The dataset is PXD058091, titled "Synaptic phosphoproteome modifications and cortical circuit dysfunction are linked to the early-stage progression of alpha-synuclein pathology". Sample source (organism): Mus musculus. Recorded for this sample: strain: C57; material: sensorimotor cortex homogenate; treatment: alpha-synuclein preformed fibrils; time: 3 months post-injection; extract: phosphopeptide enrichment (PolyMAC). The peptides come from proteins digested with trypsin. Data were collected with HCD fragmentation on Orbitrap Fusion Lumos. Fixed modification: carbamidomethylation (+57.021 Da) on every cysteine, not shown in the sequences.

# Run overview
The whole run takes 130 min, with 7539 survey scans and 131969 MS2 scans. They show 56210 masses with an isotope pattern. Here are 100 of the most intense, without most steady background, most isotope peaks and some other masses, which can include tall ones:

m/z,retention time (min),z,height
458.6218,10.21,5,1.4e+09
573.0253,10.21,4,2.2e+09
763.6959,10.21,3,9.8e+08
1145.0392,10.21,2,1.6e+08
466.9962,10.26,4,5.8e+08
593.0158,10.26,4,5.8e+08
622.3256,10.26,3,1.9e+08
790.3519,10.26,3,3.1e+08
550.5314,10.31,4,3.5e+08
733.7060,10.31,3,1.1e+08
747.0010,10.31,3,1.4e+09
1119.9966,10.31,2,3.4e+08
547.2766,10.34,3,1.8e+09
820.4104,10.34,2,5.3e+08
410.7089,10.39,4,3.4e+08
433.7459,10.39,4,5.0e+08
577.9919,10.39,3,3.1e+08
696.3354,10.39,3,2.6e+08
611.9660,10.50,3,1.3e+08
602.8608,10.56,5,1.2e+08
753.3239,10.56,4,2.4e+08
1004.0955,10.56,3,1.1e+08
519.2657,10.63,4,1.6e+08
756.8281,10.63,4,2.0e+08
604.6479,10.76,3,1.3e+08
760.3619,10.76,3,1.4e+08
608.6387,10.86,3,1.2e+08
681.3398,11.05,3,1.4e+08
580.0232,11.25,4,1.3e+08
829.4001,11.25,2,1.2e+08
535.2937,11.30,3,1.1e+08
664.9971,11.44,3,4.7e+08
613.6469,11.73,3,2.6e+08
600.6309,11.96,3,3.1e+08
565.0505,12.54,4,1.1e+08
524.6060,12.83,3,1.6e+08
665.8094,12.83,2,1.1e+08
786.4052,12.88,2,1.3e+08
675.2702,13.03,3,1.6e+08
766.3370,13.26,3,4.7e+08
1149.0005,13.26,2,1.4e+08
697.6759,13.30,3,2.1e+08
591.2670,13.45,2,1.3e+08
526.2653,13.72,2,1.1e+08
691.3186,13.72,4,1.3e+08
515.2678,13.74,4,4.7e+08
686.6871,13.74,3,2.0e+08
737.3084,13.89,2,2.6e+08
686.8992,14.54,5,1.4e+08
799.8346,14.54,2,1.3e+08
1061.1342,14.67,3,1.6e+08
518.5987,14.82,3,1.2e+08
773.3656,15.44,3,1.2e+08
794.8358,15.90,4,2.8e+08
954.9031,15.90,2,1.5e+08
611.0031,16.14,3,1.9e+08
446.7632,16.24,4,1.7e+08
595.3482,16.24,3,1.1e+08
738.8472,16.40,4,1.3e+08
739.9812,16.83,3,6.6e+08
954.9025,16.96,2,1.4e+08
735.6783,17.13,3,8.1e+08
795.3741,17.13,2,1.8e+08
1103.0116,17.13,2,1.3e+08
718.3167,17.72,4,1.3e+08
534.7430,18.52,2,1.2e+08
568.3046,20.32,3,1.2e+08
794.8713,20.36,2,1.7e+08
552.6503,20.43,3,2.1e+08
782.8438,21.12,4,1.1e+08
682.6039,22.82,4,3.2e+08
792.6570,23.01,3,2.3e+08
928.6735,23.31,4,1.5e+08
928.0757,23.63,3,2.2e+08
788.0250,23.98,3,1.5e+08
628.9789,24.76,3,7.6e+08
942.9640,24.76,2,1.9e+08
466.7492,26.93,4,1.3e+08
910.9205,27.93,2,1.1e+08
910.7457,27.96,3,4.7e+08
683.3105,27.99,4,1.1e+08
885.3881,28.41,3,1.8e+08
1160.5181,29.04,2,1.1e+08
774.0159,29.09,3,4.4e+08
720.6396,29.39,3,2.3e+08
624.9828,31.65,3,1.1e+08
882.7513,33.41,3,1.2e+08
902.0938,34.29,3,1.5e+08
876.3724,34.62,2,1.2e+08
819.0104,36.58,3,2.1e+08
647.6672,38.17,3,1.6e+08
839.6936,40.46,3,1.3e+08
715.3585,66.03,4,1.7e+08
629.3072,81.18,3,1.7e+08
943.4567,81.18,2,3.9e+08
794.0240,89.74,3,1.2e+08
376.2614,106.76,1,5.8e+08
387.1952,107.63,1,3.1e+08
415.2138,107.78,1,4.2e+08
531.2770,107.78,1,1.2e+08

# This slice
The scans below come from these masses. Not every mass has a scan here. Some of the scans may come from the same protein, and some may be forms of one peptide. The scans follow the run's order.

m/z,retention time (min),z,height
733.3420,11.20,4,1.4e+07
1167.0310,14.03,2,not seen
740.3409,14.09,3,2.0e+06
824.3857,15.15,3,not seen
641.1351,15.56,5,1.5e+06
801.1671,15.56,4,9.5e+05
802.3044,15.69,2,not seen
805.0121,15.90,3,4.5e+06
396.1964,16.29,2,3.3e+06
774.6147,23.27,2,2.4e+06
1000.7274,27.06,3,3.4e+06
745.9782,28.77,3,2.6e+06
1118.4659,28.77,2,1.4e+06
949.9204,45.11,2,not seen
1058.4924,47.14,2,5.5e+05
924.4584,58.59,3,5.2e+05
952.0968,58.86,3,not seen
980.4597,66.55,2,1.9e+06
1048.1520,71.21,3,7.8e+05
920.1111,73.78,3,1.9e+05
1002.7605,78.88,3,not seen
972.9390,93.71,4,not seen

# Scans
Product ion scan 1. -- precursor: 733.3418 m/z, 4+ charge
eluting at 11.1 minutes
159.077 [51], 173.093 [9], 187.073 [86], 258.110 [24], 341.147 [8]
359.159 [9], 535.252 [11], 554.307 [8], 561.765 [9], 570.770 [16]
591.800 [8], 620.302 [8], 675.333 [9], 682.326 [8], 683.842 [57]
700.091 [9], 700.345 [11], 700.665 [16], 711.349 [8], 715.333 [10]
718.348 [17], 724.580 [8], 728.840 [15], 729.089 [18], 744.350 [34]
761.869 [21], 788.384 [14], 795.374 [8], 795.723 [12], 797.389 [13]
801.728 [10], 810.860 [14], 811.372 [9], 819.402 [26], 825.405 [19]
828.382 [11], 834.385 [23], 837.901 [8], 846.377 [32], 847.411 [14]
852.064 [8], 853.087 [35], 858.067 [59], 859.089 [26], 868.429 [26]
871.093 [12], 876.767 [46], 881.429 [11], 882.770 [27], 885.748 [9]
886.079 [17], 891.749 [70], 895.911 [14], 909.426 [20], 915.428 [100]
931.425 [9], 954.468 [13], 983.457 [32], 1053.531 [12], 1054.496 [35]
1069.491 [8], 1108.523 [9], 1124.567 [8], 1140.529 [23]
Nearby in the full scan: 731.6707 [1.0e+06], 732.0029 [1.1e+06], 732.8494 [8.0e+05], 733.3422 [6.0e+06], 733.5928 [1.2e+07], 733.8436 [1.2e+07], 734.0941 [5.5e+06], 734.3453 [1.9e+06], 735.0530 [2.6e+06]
Proposed peptides:
  GEATAERPGEAAVASSPS(ph)KAN(deam)GQENGHVK (very likely)
What each peak is: y5 554.307 | y8 868.429 | y9 983.457 | y10 1054.496 | y11^2 591.800 | y15^2 810.860 | y16^2 846.377 | y17^2 895.911 | y18^2 931.425 | y24^3 834.385 | y25^3 858.067 | y26^3 891.749 | y27^3 915.428 | b2 187.073 | b3 258.110 | b4 359.159 | b7 715.333 | b11 1069.491 | b11^2 535.252 | b12 1140.529 | b12^2 570.770 | b13^2 620.302 | y14-H3PO4^2 718.348 | y15-H3PO4^2 761.869 | y16-H3PO4^2 797.389 | b4-H2O 341.147 | b8-NH3 795.374 | b12-H2O^2 561.765 | a2 159.077 | precursor-H2O^4 728.840 | precursor-NH3^4 729.089 | AT internal 173.093

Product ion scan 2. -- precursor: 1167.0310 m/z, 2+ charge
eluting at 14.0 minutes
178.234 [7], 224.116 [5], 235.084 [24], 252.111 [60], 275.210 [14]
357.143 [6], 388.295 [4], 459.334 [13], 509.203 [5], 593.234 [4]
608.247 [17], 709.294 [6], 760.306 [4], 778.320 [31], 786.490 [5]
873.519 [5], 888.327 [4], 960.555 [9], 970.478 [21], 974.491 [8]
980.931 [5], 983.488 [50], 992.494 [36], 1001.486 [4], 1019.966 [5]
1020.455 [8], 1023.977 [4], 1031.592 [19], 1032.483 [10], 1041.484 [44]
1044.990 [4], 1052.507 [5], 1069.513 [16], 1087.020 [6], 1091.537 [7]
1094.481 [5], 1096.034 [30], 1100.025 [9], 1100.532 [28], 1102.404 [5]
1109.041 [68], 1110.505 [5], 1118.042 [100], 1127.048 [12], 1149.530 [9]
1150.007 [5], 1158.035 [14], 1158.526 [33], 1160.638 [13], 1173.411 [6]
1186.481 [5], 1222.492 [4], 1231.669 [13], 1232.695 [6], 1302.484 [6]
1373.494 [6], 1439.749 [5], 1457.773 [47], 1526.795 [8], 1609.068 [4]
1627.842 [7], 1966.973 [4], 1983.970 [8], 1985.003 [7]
Proposed peptides:
  NHPGSDTS(ph)PEAEASSGGGGVALKK (near certain)
What each peak is: y2 275.210 | y3 388.295 | y4 459.334 | y9 786.490 | y10 873.519 | y11 960.555 | y12 1031.592 | y13 1160.638 | y14 1231.669 | y16 1457.773 | y22^2 1041.484 | b2 252.111 | b6 608.247 | b7 709.294 | b10 1102.404 | b12 1302.484 | b13 1373.494 | b19^2 888.327 | y16-H2O 1439.749 | y17-H3PO4 1526.795 | y18-H3PO4 1627.842 | y22-H3PO4 1983.970 | y22-H3PO4^2 992.494 | y22-H2O^2 1032.483 | b2-NH3 235.084 | b8-H3PO4 778.320 | b22-H3PO4^2 980.931 | b23-H3PO4^2 1044.990 | a2 224.116 | precursor-H3PO4^2 1118.042 | precursor-H2O^2 1158.035 | precursor-NH3^2 1158.526 | PGSD internal 357.143

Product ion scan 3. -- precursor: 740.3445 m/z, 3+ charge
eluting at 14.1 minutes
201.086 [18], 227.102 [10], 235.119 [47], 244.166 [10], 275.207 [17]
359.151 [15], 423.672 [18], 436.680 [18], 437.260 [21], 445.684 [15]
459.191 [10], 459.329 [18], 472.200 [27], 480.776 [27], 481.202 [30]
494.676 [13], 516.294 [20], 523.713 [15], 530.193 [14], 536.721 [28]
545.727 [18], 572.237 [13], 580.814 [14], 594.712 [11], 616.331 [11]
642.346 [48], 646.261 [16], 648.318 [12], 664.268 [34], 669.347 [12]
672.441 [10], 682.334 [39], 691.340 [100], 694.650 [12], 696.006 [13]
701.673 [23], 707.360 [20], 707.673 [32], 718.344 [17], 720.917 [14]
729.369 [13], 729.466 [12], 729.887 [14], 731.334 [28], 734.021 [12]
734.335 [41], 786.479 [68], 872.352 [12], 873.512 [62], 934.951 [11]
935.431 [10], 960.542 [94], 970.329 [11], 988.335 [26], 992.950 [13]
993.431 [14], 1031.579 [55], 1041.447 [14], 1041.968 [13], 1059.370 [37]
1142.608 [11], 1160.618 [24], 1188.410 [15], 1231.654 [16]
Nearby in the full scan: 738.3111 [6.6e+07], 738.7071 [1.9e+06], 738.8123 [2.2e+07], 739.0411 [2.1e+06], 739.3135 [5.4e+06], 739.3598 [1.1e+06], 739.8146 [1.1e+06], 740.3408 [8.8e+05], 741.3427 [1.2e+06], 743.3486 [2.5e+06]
Proposed peptides:
  HPGSDTS(ph)PEAEASSGGGGVALKK (toss-up)
  HPGS(ph)DTSPEAEASSGGGGVALKK (toss-up)
  HPGSDT(ph)SPEAEASSGGGGVALKK (long shot)
What each peak is (top candidate): y2 275.207 | y4 459.329 | y7 672.441 | y8 729.466 | y9 786.479 | y10 873.512 | y10^2 437.260 | y11 960.542 | y11^2 480.776 | y12 1031.579 | y12^2 516.294 | y13 1160.618 | y13^2 580.814 | y14 1231.654 | y14^2 616.331 | y21^2 992.950 | y22^3 694.650 | b2 235.119 | b9 988.335 | b9^2 494.676 | b10 1059.370 | b10^2 530.193 | b11 1188.410 | b11^2 594.712 | y13-H2O 1142.608 | b7-H3PO4 664.268 | b9-H2O 970.329 | b9-H3PO4^2 445.684 | b10-H3PO4^2 481.202 | b11-H3PO4^2 545.727 | precursor-H3PO4^3 707.673 | precursor-H2O^3 734.335 | EA internal 201.086 | PE internal 227.102

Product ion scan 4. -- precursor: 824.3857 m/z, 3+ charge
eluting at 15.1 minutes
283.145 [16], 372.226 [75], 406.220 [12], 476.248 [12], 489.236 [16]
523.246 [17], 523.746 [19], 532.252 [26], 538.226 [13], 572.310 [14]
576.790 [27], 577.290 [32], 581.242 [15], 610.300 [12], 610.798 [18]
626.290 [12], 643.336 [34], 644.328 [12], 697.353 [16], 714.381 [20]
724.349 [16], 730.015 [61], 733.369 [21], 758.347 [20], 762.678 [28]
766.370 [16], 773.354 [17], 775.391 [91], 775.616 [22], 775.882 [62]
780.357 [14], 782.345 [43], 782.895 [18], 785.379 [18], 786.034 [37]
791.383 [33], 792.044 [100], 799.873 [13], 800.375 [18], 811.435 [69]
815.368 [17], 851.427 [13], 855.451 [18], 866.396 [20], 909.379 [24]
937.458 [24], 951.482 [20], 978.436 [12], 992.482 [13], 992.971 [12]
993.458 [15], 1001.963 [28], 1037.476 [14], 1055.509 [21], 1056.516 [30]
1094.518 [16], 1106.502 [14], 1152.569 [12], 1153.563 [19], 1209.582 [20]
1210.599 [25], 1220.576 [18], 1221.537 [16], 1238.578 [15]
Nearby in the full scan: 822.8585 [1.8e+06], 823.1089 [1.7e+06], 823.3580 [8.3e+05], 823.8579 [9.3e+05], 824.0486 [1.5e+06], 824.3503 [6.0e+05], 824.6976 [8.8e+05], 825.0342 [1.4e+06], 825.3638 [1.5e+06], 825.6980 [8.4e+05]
Proposed peptides:
  ANGQENGHVKVN(deam)GDAS(ph)PAAAEPGAK selected as M+1 (likely)
  ANGQENGHVKVNGDAS(ph)PAAAEPGAK selected as M+2 (long shot)
What each peak is (top candidate): y4 372.226 | y6 572.310 | y7 643.336 | y8 714.381 | y9 811.435 | y9^2 406.220 | y10 978.436 | y13 1221.537 | y8-NH3 697.353 | y11-H3PO4 951.482 | y11-H3PO4^2 476.248 | y14-H3PO4 1238.578 | y16-H3PO4^2 733.369 | y16-H2O^2 773.354 | y17-H3PO4^2 782.895 | y18-H3PO4^2 851.427 | precursor-H3PO4^3 791.383

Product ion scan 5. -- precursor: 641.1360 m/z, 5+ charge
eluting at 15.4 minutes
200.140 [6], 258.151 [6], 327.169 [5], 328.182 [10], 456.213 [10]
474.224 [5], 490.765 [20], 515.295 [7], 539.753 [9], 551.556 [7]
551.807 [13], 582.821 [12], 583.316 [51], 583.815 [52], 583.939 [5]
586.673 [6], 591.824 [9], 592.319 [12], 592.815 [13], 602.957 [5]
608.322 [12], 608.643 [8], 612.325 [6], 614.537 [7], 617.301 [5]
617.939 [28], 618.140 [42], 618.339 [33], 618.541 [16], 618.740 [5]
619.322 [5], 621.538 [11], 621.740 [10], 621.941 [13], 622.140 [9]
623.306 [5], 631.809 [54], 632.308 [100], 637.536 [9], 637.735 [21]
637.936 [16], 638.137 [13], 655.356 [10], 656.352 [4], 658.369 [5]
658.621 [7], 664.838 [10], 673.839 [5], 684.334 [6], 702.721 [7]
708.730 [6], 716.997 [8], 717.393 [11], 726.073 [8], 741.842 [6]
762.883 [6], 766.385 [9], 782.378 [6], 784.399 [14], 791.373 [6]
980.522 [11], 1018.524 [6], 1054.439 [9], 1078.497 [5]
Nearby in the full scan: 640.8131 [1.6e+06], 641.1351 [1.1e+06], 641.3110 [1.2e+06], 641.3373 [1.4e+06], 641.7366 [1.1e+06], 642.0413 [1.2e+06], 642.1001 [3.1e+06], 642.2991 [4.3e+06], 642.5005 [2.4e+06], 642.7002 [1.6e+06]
Proposed peptides:
  ESKEPTQKPSPHPVKPLTAAPVEAS(ph)PDRK (very likely)
What each peak is: y4 515.295 | y4^2 258.151 | y9 1078.497 | y9^2 539.753 | y14^2 766.385 | y17^3 619.322 | b4 474.224 | b12^2 673.839 | b20^3 708.730 | y6-H3PO4 655.356 | y6-H3PO4^2 328.182 | y7-H3PO4 784.399 | y9-H3PO4 980.522 | y9-H3PO4^2 490.765 | y12-H3PO4^2 612.325 | y14-H3PO4^2 717.393 | b3-H2O 327.169 | b4-H2O 456.213 | b7-H2O 782.378 | b12-H2O^2 664.838 | b14-H2O^2 762.883 | precursor-H3PO4^5 621.538 | precursor-H2O^5 637.536 | precursor-NH3^5 637.735 | precursor-H3PO4^5 M+1 621.740 | precursor-H3PO4^5 M+2 621.941 | precursor-H3PO4^5 M+3 622.140 | precursor-NH3^5 M+1 637.936 | precursor-NH3^5 M+2 638.137

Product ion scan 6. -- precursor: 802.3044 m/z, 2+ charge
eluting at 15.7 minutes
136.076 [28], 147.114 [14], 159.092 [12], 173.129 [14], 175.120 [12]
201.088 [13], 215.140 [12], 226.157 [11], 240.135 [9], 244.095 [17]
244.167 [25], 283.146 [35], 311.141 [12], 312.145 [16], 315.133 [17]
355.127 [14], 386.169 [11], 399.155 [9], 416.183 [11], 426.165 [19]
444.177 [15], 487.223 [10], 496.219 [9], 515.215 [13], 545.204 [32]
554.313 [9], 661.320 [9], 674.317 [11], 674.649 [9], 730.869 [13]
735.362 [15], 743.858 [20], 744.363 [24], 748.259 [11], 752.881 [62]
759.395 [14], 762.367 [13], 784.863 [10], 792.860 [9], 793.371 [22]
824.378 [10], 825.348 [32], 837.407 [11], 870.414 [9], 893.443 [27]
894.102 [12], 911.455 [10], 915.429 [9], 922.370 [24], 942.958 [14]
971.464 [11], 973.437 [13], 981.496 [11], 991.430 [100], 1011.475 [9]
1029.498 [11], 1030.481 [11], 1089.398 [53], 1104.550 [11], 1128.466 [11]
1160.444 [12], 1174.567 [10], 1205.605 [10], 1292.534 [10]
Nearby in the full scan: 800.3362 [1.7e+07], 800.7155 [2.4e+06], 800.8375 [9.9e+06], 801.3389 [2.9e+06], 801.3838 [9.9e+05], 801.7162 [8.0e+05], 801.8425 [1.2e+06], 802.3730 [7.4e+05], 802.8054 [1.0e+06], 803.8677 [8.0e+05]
Proposed peptides:
  AEDGAAPS(ph)PSSET(ph)PK (toss-up)
  AEDGAAPS(ph)PSS(ph)ETPK (long shot)
  AEDGAAPS(ph)PS(ph)SETPK (long shot)
What each peak is (top candidate): y1 147.114 | y2 244.167 | y7 825.348 | y9 1089.398 | y9^2 545.204 | y10 1160.444 | b2 201.088 | b5 444.177 | b6 515.215 | y2-H2O 226.157 | y9-H3PO4 991.430 | y9-H3PO4^2 496.219 | b4-H2O 355.127 | b5-H2O 426.165 | a5 416.183 | a6 487.223 | AAP internal 240.135 | DGA internal 244.095 | DGAA internal 315.133

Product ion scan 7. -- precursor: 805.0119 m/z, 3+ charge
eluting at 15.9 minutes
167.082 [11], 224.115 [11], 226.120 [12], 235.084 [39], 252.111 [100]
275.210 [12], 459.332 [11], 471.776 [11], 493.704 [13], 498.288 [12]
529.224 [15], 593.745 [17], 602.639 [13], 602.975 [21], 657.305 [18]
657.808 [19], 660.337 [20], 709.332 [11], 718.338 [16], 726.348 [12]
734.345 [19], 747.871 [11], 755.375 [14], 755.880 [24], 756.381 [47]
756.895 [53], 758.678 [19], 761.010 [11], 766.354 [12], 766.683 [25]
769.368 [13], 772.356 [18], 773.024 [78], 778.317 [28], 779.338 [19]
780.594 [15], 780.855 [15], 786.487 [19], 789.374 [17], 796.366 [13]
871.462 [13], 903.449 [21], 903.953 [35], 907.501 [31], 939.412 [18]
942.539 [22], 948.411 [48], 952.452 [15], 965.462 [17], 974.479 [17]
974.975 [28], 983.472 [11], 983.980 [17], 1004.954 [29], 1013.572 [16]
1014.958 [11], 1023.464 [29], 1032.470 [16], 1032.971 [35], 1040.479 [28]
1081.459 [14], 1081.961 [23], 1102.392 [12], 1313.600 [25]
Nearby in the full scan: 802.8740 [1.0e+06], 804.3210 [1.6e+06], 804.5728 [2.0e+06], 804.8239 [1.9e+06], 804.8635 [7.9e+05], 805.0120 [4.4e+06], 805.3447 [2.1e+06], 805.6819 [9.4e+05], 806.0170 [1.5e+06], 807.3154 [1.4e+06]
Proposed peptides:
  NHPGSDTS(ph)PEAEASS(ph)GGGGVALKK (toss-up)
  NHPGSDTS(ph)PEAEAS(ph)SGGGGVALKK (long shot)
  NHPGS(ph)DTSPEAEASS(ph)GGGGVALKK (long shot)
  NHPGS(ph)DTSPEAEAS(ph)SGGGGVALKK (long shot)
What each peak is (top candidate): y2 275.210 | y4 459.332 | y9 786.487 | y16^2 769.368 | y22^2 1081.459 | b2 252.111 | b10 1102.392 | y11-H3PO4 942.539 | y11-H3PO4^2 471.776 | y12-H3PO4 1013.572 | y22-H3PO4^2 1032.470 | b2-NH3 235.084 | b8-H3PO4 778.317 | a2 224.115 | precursor-H3PO4^3 772.356 | y22-H3PO4^2 M+1 1032.971 | y22^2 M+1 1081.961

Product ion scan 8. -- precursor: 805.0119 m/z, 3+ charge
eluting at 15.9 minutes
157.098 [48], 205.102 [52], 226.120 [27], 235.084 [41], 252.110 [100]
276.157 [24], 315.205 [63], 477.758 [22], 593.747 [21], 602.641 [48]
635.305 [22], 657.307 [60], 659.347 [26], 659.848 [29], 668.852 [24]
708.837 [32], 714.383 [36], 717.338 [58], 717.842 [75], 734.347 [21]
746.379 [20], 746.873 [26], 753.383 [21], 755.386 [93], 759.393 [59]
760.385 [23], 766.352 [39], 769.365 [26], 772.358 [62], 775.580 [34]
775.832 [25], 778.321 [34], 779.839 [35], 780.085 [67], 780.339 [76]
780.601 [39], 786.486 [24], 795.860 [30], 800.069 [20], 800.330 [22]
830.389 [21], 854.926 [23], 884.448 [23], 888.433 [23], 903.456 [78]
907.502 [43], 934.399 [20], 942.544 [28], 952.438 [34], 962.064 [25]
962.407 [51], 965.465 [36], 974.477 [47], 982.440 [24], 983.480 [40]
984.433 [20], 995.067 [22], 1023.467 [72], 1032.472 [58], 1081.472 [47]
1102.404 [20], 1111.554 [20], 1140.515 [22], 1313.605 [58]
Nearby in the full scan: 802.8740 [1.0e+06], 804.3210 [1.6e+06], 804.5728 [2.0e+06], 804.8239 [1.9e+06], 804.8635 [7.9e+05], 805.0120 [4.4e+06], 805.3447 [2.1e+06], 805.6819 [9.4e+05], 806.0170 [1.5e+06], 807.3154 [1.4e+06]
Proposed peptides:
  NHPGSDTS(ph)PEAEASS(ph)GGGGVALKK (long shot)
  NHPGSDTS(ph)PEAEAS(ph)SGGGGVALKK (long shot)
  NHPGS(ph)DTSPEAEASS(ph)GGGGVALKK (long shot)
  NHPGS(ph)DTSPEAEAS(ph)SGGGGVALKK (long shot)
What each peak is (top candidate): y9 786.486 | y12 1111.554 | y16^2 769.365 | y22^2 1081.472 | b2 252.110 | b10 1102.404 | y11-H3PO4 942.544 | y11-NH3 1023.467 | y22-H3PO4^2 1032.472 | b2-NH3 235.084 | b8-H3PO4 778.321 | precursor-H3PO4^3 772.358

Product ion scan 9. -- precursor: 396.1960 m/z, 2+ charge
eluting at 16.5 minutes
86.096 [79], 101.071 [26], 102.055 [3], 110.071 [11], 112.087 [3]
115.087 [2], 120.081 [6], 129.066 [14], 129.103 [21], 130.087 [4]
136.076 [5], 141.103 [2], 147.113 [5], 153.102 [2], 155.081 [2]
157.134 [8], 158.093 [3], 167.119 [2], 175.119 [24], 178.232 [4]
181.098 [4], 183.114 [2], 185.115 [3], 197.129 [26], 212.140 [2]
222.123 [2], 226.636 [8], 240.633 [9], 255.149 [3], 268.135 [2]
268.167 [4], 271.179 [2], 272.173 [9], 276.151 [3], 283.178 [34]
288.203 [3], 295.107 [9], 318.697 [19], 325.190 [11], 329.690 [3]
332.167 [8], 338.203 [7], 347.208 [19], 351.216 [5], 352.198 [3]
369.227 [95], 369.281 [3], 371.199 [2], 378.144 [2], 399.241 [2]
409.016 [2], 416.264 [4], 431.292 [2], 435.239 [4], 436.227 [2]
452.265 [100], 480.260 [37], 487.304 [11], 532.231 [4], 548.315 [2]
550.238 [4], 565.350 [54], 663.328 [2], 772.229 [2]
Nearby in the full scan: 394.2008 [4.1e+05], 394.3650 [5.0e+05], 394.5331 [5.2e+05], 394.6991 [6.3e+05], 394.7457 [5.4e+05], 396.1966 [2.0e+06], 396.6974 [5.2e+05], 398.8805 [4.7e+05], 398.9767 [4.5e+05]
Proposed peptides:
  GAIT(ph)PPR (near certain)
What each peak is: y1 175.119 | y2 272.173 | y3 369.227 | y4 550.238 | y5 663.328 | y5^2 332.167 | b2 129.066 | y1-NH3 158.093 | y2-NH3 255.149 | y3-H2O 351.216 | y3-NH3 352.198 | y4-H3PO4 452.265 | y4-H2O 532.231 | y4-H3PO4^2 226.636 | y5-H3PO4 565.350 | y5-H3PO4^2 283.178 | y6-H3PO4^2 318.697 | b4-H3PO4 325.190 | a2 101.071 | precursor-H3PO4^2 347.208 | IT(ph) internal 295.107 | imm(L/I) 86.096 | imm(R-NH3) 112.087

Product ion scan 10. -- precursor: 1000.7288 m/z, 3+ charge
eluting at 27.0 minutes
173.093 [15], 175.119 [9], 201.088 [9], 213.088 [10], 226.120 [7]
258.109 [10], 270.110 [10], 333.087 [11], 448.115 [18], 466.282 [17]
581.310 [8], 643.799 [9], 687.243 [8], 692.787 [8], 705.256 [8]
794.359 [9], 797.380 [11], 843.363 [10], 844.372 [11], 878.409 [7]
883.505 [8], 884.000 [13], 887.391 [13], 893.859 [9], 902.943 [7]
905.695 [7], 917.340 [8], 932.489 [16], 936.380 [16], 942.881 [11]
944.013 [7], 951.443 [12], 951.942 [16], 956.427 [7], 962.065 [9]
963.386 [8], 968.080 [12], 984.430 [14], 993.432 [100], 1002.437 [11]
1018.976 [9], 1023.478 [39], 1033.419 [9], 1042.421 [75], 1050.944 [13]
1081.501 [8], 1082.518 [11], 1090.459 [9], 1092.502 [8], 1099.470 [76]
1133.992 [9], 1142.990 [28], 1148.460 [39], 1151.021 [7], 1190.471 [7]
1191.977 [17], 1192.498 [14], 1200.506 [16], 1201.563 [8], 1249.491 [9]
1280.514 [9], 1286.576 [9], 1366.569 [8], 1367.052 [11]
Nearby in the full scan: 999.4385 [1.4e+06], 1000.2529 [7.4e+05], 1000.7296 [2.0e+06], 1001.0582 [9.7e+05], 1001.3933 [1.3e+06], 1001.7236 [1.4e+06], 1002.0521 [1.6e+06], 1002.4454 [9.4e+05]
Proposed peptides:
  GLN(deam)GCDSPDPDADDSVGHS(ph)PESEDKYR (very likely)
What each peak is: y1 175.119 | y3 466.282 | y4 581.310 | y6 797.380 | y8 1023.478 | y9 1190.471 | y11^2 692.787 | y16^2 936.380 | y18^2 1042.421 | y20^2 1148.460 | y21^2 1191.977 | y22^2 1249.491 | b7 705.256 | b9 917.340 | y9-H3PO4 1092.502 | y11-H3PO4 1286.576 | y11-H3PO4^2 643.799 | y14-H3PO4^2 794.359 | y16-H3PO4^2 887.391 | y18-H3PO4^2 993.432 | y18-H2O^2 1033.419 | y19-H3PO4^2 1050.944 | y20-H3PO4^2 1099.470 | y21-H3PO4^2 1142.990 | y22-H3PO4^2 1200.506 | y23-H3PO4^2 1280.514 | b7-H2O 687.243 | precursor-H3PO4^3 968.080 | PD internal 213.088 | N(deam)GC internal 333.087 | N(deam)GCD internal 448.115

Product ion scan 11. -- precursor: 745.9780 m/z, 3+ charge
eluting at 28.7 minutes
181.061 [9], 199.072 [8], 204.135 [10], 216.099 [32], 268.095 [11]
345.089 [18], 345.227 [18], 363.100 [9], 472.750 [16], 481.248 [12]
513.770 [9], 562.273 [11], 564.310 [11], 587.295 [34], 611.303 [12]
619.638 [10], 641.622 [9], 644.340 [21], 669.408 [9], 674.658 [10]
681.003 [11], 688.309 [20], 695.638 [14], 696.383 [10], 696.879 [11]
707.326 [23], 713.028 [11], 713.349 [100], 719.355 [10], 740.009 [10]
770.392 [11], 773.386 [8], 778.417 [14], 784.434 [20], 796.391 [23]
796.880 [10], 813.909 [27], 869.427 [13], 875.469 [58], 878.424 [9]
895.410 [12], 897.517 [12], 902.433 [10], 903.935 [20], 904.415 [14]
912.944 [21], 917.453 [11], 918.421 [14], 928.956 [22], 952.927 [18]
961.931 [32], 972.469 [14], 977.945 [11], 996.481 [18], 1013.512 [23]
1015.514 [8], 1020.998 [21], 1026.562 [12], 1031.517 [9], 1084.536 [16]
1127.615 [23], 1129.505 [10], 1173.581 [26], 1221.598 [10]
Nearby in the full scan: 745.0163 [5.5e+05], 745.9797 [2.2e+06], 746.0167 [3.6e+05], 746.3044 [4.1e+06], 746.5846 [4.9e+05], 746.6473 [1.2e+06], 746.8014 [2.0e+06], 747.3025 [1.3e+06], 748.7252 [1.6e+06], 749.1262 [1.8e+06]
Proposed peptides:
  SQS(ph)ESS(ph)DEVTELDLSHGKK (very likely)
  SQS(ph)ES(ph)SDEVTELDLSHGKK (long shot)
  SQSES(ph)S(ph)DEVTELDLSHGKK (long shot)
What each peak is (top candidate): y6 669.408 | y7 784.434 | y8 897.517 | y9 1026.562 | y10 1127.615 | y10^2 564.310 | b2 216.099 | y14-H3PO4^2 770.392 | y15-H3PO4^2 813.909 | y16-H3PO4^2 878.424 | y17-H3PO4^2 961.931 | b2-NH3 199.072

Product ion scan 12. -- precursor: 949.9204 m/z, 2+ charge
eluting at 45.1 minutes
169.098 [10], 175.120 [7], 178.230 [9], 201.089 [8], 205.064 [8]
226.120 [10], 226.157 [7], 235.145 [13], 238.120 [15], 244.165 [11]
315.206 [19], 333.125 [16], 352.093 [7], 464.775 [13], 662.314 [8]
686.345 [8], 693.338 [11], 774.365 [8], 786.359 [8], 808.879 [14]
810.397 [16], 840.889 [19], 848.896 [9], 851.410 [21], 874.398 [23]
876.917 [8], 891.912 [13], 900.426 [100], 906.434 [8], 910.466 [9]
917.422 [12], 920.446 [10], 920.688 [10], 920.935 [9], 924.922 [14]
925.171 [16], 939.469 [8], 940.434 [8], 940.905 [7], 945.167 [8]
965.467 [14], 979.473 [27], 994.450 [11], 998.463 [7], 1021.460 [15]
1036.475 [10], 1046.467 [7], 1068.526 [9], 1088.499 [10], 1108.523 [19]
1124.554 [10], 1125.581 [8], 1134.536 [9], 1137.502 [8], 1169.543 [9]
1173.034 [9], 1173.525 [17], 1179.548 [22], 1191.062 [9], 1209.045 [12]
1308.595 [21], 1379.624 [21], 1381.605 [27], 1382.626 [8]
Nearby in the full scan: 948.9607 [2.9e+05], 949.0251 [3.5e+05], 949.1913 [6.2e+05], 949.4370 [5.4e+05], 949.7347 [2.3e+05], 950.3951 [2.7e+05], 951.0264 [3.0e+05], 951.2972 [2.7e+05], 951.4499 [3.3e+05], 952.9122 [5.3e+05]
Proposed peptides:
  PSS(ph)PAAEAEGASASSTSSPK (likely)
  PS(ph)SPAAEAEGASASSTSSPK (long shot)
What each peak is (top candidate): y2 244.165 | y7 693.338 | y9 851.410 | y11 979.473 | y12 1108.523 | y13 1179.548 | y14 1308.595 | y15 1379.624 | y17^2 774.365 | b3 352.093 | y2-H2O 226.157 | y18-H3PO4^2 808.879 | precursor-H2O^2 940.905

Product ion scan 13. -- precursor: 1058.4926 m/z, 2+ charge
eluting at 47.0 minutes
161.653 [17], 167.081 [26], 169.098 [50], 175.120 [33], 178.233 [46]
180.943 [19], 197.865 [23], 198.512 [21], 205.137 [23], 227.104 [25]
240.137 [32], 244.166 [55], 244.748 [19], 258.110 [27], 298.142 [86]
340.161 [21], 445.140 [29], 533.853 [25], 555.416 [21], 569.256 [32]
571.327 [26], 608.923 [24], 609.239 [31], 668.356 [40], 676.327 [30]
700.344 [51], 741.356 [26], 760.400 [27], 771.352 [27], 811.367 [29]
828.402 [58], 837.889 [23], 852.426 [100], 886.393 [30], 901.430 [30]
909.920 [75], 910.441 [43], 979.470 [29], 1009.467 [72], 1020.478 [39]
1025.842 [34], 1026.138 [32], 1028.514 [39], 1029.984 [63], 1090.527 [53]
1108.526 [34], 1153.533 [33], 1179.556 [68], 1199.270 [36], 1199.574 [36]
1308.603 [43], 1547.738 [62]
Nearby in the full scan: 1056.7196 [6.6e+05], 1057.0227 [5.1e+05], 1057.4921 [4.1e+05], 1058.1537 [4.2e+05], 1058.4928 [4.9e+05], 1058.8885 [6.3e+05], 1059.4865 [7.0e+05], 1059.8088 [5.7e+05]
Proposed peptides:
  PAEPSSPAAEAEGASASSTSSPK (very likely)
What each peak is: y2 244.166 | y11 979.470 | y12 1108.526 | y13 1179.556 | y14 1308.603 | y17 1547.738 | y20^2 909.920 | b2 169.098 | b3 298.142 | b6 569.256 | y7-NH3 676.327 | y12-H2O 1090.527 | y20-NH3^2 901.430 | PAA internal 240.137 | AEG internal 258.110

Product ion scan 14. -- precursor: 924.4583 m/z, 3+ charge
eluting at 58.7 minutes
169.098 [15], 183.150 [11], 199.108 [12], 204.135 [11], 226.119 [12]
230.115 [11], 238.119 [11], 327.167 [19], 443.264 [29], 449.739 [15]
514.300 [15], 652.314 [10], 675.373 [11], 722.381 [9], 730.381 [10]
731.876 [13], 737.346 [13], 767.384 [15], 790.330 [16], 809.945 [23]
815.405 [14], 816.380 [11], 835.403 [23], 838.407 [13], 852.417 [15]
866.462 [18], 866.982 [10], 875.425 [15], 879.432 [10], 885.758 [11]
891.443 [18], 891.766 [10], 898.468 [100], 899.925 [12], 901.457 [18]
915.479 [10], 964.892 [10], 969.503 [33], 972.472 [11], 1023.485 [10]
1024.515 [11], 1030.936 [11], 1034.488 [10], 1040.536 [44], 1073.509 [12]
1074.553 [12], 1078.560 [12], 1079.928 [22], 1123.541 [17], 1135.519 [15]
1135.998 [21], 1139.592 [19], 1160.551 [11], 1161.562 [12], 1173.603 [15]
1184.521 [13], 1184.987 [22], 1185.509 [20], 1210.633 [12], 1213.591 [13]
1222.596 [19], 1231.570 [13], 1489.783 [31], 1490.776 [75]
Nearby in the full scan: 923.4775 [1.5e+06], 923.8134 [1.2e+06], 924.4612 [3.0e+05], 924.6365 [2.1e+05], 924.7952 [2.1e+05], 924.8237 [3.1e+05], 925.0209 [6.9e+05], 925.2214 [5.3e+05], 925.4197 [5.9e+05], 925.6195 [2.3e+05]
Proposed peptides: unknown

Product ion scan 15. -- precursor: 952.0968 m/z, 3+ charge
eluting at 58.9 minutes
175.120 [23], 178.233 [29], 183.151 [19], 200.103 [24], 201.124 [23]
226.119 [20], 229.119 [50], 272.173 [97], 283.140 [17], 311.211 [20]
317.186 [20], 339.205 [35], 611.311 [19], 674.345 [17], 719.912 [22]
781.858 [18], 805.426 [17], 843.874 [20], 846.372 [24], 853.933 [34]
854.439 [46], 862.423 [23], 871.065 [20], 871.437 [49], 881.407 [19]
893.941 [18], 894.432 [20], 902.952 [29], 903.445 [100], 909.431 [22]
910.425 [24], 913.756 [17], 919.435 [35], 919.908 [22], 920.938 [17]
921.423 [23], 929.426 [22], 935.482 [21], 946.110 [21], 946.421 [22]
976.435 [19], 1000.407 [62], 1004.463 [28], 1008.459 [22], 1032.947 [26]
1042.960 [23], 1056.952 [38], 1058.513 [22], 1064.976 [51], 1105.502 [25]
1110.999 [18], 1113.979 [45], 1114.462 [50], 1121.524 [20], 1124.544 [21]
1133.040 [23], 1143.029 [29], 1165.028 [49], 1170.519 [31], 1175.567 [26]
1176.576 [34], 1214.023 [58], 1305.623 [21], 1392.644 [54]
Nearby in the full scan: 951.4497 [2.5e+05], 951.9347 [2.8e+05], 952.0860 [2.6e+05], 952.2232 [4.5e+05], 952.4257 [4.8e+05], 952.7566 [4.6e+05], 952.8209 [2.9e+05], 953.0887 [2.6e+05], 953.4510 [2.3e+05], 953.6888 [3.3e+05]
Proposed peptides:
  LDAQSLNLSQEDFDRYM(ox)SGQTS(ph)PR (likely)
  LDAQSLNLSQEDFDRYM(ox)S(ph)GQTSPR (long shot)
  LDAQSLNLSQEDFDRYM(ox)SGQT(ph)SPR (long shot)
What each peak is (top candidate): y1 175.120 | y2 272.173 | y16^2 1000.407 | y17^2 1056.952 | y18^2 1113.979 | y19^2 1170.519 | y20^2 1214.023 | b2 229.119 | y14-H3PO4^2 843.874 | y18-H3PO4^2 1064.976 | y19-H3PO4^2 1121.524 | y20-H3PO4^2 1165.028 | b6-NH3 611.311 | a2 201.124 | precursor-H3PO4^3 919.435 | precursor-NH3^3 946.421

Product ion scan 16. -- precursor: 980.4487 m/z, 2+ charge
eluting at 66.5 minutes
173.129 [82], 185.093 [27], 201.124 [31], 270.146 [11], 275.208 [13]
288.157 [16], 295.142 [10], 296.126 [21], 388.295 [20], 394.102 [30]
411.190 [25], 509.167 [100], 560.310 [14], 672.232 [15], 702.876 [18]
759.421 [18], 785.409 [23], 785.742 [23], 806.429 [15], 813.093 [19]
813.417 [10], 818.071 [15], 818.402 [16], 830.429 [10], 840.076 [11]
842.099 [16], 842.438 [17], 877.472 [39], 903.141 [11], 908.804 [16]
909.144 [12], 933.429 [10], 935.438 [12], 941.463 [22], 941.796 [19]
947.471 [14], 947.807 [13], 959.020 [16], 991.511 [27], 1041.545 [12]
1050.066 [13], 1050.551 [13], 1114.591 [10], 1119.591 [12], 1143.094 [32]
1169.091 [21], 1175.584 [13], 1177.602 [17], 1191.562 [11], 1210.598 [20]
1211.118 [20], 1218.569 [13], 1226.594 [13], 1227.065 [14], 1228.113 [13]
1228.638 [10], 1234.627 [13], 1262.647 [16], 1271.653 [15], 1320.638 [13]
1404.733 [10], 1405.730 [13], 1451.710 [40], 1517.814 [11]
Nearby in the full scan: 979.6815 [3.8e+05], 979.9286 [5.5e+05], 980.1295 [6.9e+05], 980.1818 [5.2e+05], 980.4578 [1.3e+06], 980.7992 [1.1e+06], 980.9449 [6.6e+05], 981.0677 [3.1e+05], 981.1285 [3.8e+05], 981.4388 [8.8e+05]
Proposed peptides:
  LFQKLEEN(deam)GDLYPES(ph)P (toss-up)
  LFQKLEENGDLYPES(ph)P selected as M+1 (long shot)
What each peak is (top candidate): y4 509.167 | y5 672.232 | b12 1451.710 | y2-H3PO4 185.093 | y3-H2O 394.102 | y4-H3PO4 411.190

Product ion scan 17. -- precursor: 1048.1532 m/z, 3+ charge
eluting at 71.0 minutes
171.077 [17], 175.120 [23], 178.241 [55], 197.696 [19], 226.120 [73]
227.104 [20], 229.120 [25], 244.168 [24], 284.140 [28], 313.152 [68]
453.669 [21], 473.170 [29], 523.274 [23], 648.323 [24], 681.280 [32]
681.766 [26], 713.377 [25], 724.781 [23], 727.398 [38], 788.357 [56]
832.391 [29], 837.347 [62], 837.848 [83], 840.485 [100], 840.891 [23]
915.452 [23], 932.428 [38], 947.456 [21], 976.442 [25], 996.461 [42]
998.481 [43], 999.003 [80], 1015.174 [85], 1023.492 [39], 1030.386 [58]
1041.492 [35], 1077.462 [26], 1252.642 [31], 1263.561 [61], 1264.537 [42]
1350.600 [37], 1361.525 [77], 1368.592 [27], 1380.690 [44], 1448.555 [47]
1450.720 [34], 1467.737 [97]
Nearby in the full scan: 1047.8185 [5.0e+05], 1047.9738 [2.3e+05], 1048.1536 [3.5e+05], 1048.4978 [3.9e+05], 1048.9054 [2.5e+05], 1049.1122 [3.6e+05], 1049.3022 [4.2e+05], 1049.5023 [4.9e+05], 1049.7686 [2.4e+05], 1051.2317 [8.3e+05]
Proposed peptides:
  KPSLVSDLPWEGASPQSPSFSGSEDSGS(ph)PK selected as M+2 (toss-up)
  KPSLVSDLPWEGASPQSPSFSGSEDS(ph)GSPK selected as M+2 (long shot)
  KPSLVSDLPWEGASPQSPSFSGS(ph)EDSGSPK selected as M+2 (long shot)
What each peak is (top candidate): y2 244.168 | y10 1030.386 | y13 1361.525 | y13^2 681.280 | y14 1448.555 | y14^2 724.781 | y16^2 837.347 | b7 727.398 | b8 840.485 | b11 1252.642 | b13 1380.690 | b14 1467.737 | y5-H3PO4^2 229.120 | y8-H3PO4 788.357 | y13-H3PO4 1263.561 | y14-H3PO4 1350.600 | b14-NH3 1450.720 | precursor-H2O^3 1041.492 | PQ internal 226.120 | PW internal 284.140 | SPQ internal 313.152 | y16^2 M+1 837.848

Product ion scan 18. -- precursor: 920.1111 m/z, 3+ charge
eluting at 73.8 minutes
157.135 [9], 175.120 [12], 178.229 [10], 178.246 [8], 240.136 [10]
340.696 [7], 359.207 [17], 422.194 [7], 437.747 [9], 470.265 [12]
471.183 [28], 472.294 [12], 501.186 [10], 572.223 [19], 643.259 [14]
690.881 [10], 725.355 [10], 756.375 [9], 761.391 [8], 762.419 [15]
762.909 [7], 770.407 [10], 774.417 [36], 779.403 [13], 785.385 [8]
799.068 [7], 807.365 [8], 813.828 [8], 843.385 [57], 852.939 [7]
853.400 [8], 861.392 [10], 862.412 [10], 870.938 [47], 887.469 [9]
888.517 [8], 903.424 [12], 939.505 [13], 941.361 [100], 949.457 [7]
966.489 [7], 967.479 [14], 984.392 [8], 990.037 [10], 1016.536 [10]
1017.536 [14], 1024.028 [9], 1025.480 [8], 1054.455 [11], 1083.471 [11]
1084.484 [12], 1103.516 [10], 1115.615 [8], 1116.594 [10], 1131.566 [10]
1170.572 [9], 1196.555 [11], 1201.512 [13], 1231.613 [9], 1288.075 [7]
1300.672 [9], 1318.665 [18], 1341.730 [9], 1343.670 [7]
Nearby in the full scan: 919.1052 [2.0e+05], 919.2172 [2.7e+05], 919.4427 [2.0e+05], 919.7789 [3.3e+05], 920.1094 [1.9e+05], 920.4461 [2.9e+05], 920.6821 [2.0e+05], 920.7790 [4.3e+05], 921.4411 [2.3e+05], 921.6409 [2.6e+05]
Proposed peptides:
  AIGTACTLDKLSSPAAFLPACSS(ph)PSR (likely)
  AIGTACTLDKLSSPAAFLPACS(ph)SPSR (long shot)
What each peak is (top candidate): y1 175.120 | y3 359.207 | y8 941.361 | y8^2 471.183 | y9 1054.455 | y10 1201.512 | b9 903.424 | b13 1318.665 | b16^2 779.403 | b17^2 852.939 | y8-H3PO4 843.385 | y8-H3PO4^2 422.194 | y10-H3PO4 1103.516 | b13-H2O 1300.672 | b16-H2O^2 770.407 | a2 157.135 | PAA internal 240.136

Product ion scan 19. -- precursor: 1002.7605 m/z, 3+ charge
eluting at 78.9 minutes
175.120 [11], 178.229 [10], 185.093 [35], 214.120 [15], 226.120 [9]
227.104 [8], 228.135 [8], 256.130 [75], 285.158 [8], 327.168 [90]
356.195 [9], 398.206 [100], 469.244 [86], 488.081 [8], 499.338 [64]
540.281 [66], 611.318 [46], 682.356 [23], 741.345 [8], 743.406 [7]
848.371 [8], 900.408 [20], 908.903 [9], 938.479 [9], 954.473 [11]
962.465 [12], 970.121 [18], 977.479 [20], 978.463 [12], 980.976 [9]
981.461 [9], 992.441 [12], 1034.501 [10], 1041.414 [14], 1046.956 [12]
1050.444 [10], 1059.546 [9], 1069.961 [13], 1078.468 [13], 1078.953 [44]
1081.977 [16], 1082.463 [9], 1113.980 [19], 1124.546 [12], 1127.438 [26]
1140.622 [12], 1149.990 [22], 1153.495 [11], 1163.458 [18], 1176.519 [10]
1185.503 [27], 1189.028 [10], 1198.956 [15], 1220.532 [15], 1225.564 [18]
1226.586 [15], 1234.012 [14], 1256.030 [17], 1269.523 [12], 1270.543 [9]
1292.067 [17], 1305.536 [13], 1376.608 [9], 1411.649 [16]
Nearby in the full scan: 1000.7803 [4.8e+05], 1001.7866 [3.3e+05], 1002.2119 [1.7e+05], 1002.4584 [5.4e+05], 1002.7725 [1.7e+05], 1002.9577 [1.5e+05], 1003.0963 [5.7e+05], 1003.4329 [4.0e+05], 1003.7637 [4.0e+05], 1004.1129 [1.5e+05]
Proposed peptides:
  (ac)-AAAAAAAAAAGDS(ph)DSWDADTFSM(ox)EDPVRK (very likely)
  (ac)-AAAAAAAAAAGDSDS(ph)WDADTFSM(ox)EDPVRK (long shot)
What each peak is (top candidate): y4 499.338 | y6 743.406 | y8 977.479 | y9 1124.546 | y12 1411.649 | y15^2 900.408 | y17^2 1041.414 | y19^2 1127.438 | y22^2 1234.012 | y23^2 1269.523 | b2 185.093 | b3 256.130 | b4 327.168 | b5 398.206 | b6 469.244 | b7 540.281 | b8 611.318 | b9 682.356 | y14-NH3^2 848.371 | y20-H3PO4^2 1113.980 | y23-H3PO4^2 1220.532 | a3 228.135 | AAA internal 214.120 | AAAA internal 285.158

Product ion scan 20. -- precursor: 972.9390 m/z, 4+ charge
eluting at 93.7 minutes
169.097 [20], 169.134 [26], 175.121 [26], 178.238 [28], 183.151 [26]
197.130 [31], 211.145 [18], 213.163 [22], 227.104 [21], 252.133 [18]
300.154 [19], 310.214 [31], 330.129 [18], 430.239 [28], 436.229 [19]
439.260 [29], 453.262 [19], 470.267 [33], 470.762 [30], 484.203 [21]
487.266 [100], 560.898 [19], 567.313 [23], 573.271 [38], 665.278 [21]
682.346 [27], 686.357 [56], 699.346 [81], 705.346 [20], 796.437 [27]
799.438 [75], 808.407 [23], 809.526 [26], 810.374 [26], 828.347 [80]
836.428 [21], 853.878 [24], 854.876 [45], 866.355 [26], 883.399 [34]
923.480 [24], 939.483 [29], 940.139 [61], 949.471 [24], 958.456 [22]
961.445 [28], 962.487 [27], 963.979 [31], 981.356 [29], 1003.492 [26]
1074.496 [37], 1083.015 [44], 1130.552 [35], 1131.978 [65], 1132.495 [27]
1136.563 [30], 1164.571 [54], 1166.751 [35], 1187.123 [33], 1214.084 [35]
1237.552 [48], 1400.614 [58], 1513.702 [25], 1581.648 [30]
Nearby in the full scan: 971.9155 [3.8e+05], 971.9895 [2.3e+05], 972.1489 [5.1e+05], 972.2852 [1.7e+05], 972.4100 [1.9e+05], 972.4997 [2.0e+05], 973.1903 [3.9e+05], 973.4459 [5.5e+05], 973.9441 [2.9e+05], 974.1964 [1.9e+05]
Proposed peptides:
  ESGLDYYPPSQYLLPVLEQDGAENTQDS(ph)PDGPASR (very likely)
What each peak is: y1 175.121 | y4 430.239 | y5 487.266 | y7 699.346 | y8 866.355 | y9 981.356 | y15 1581.648 | y21^2 1131.978 | b6 665.278 | b7 828.347 | b11 1237.552 | b12 1400.614 | b13 1513.702 | y9-H3PO4 883.399 | y21-H3PO4^2 1083.015 | b5-H2O 484.203 | LPV internal 310.214 | PVLE internal 439.260 | VLEQ internal 470.267 | PVLEQ internal 567.313 | PPSQY internal 573.271 | PVLEQD internal 682.346 | PPSQYL internal 686.357

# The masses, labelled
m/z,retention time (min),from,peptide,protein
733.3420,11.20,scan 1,GEATAERPGEAAVASSPS(ph)KAN(deam)GQENGHVK,Marcks
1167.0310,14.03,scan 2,NHPGSDTS(ph)PEAEASSGGGGVALKK,Slc7a8
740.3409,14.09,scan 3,HPGSDTS(ph)PEAEASSGGGGVALKK (site uncertain),Slc7a8
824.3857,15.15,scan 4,ANGQENGHVKVN(deam)GDAS(ph)PAAAEPGAK selected as M+1 (uncertain),Marcks
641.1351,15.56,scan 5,ESKEPTQKPSPHPVKPLTAAPVEAS(ph)PDRK,Rab11fip5
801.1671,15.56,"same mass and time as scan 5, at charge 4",ESKEPTQKPSPHPVKPLTAAPVEAS(ph)PDRK,Rab11fip5
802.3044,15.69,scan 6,AEDGAAPS(ph)PSSET(ph)PK (site uncertain),Marcks
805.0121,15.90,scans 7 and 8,NHPGSDTS(ph)PEAEASS(ph)GGGGVALKK (site uncertain),Slc7a8
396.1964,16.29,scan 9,GAIT(ph)PPR,Dgkb
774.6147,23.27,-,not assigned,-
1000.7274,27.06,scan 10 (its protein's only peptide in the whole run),GLN(deam)GCDSPDPDADDSVGHS(ph)PESEDKYR,Mef2c (rests on one peptide)
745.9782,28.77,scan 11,SQS(ph)ESS(ph)DEVTELDLSHGKK (site uncertain),C2cd5
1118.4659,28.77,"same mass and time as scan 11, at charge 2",SQS(ph)ESS(ph)DEVTELDLSHGKK (site uncertain),C2cd5
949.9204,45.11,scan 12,PSS(ph)PAAEAEGASASSTSSPK (site uncertain),Marcks
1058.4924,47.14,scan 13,PAEPSSPAAEAEGASASSTSSPK,Marcks
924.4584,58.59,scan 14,not assigned,-
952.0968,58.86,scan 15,LDAQSLNLSQEDFDRYM(ox)SGQTS(ph)PR (site uncertain),Rabgef1
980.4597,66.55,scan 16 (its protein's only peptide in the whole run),LFQKLEEN(deam)GDLYPES(ph)P (only a guess),"Wdr41, if the peptide is right (rests on one peptide)"
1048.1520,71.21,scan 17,KPSLVSDLPWEGASPQSPSFSGSEDSGS(ph)PK selected as M+2 (site uncertain),Sntb2
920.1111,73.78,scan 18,AIGTACTLDKLSSPAAFLPACSS(ph)PSR (site uncertain),C2cd5
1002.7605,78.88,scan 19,(ac)-AAAAAAAAAAGDS(ph)DSWDADTFSM(ox)EDPVRK (site uncertain),Eif3j1 (or a close relative)
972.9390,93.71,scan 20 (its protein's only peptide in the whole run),ESGLDYYPPSQYLLPVLEQDGAENTQDS(ph)PDGPASR,Lrsam1 (rests on one peptide)

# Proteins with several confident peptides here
- Scans 1, 4, 6, 12 and 13: 5 peptides of Myristoylated alanine-rich C-kinase substrate (Marcks, P26645). These scans cover residues 12-55 and 108-145 of its 309 residues.
- Scans 2, 3 and 7: 2 peptides of Large neutral amino acids transporter small subunit 2 (Slc7a8, Q9QXW9). These scans cover residues 14-37 of its 531 residues. Scan 8 may belong here too.
- Scans 11 and 18: 2 peptides of C2 domain-containing protein 5 (C2cd5, Q7TPS5). These scans cover residues 238-263 and 657-675 of its 1016 residues.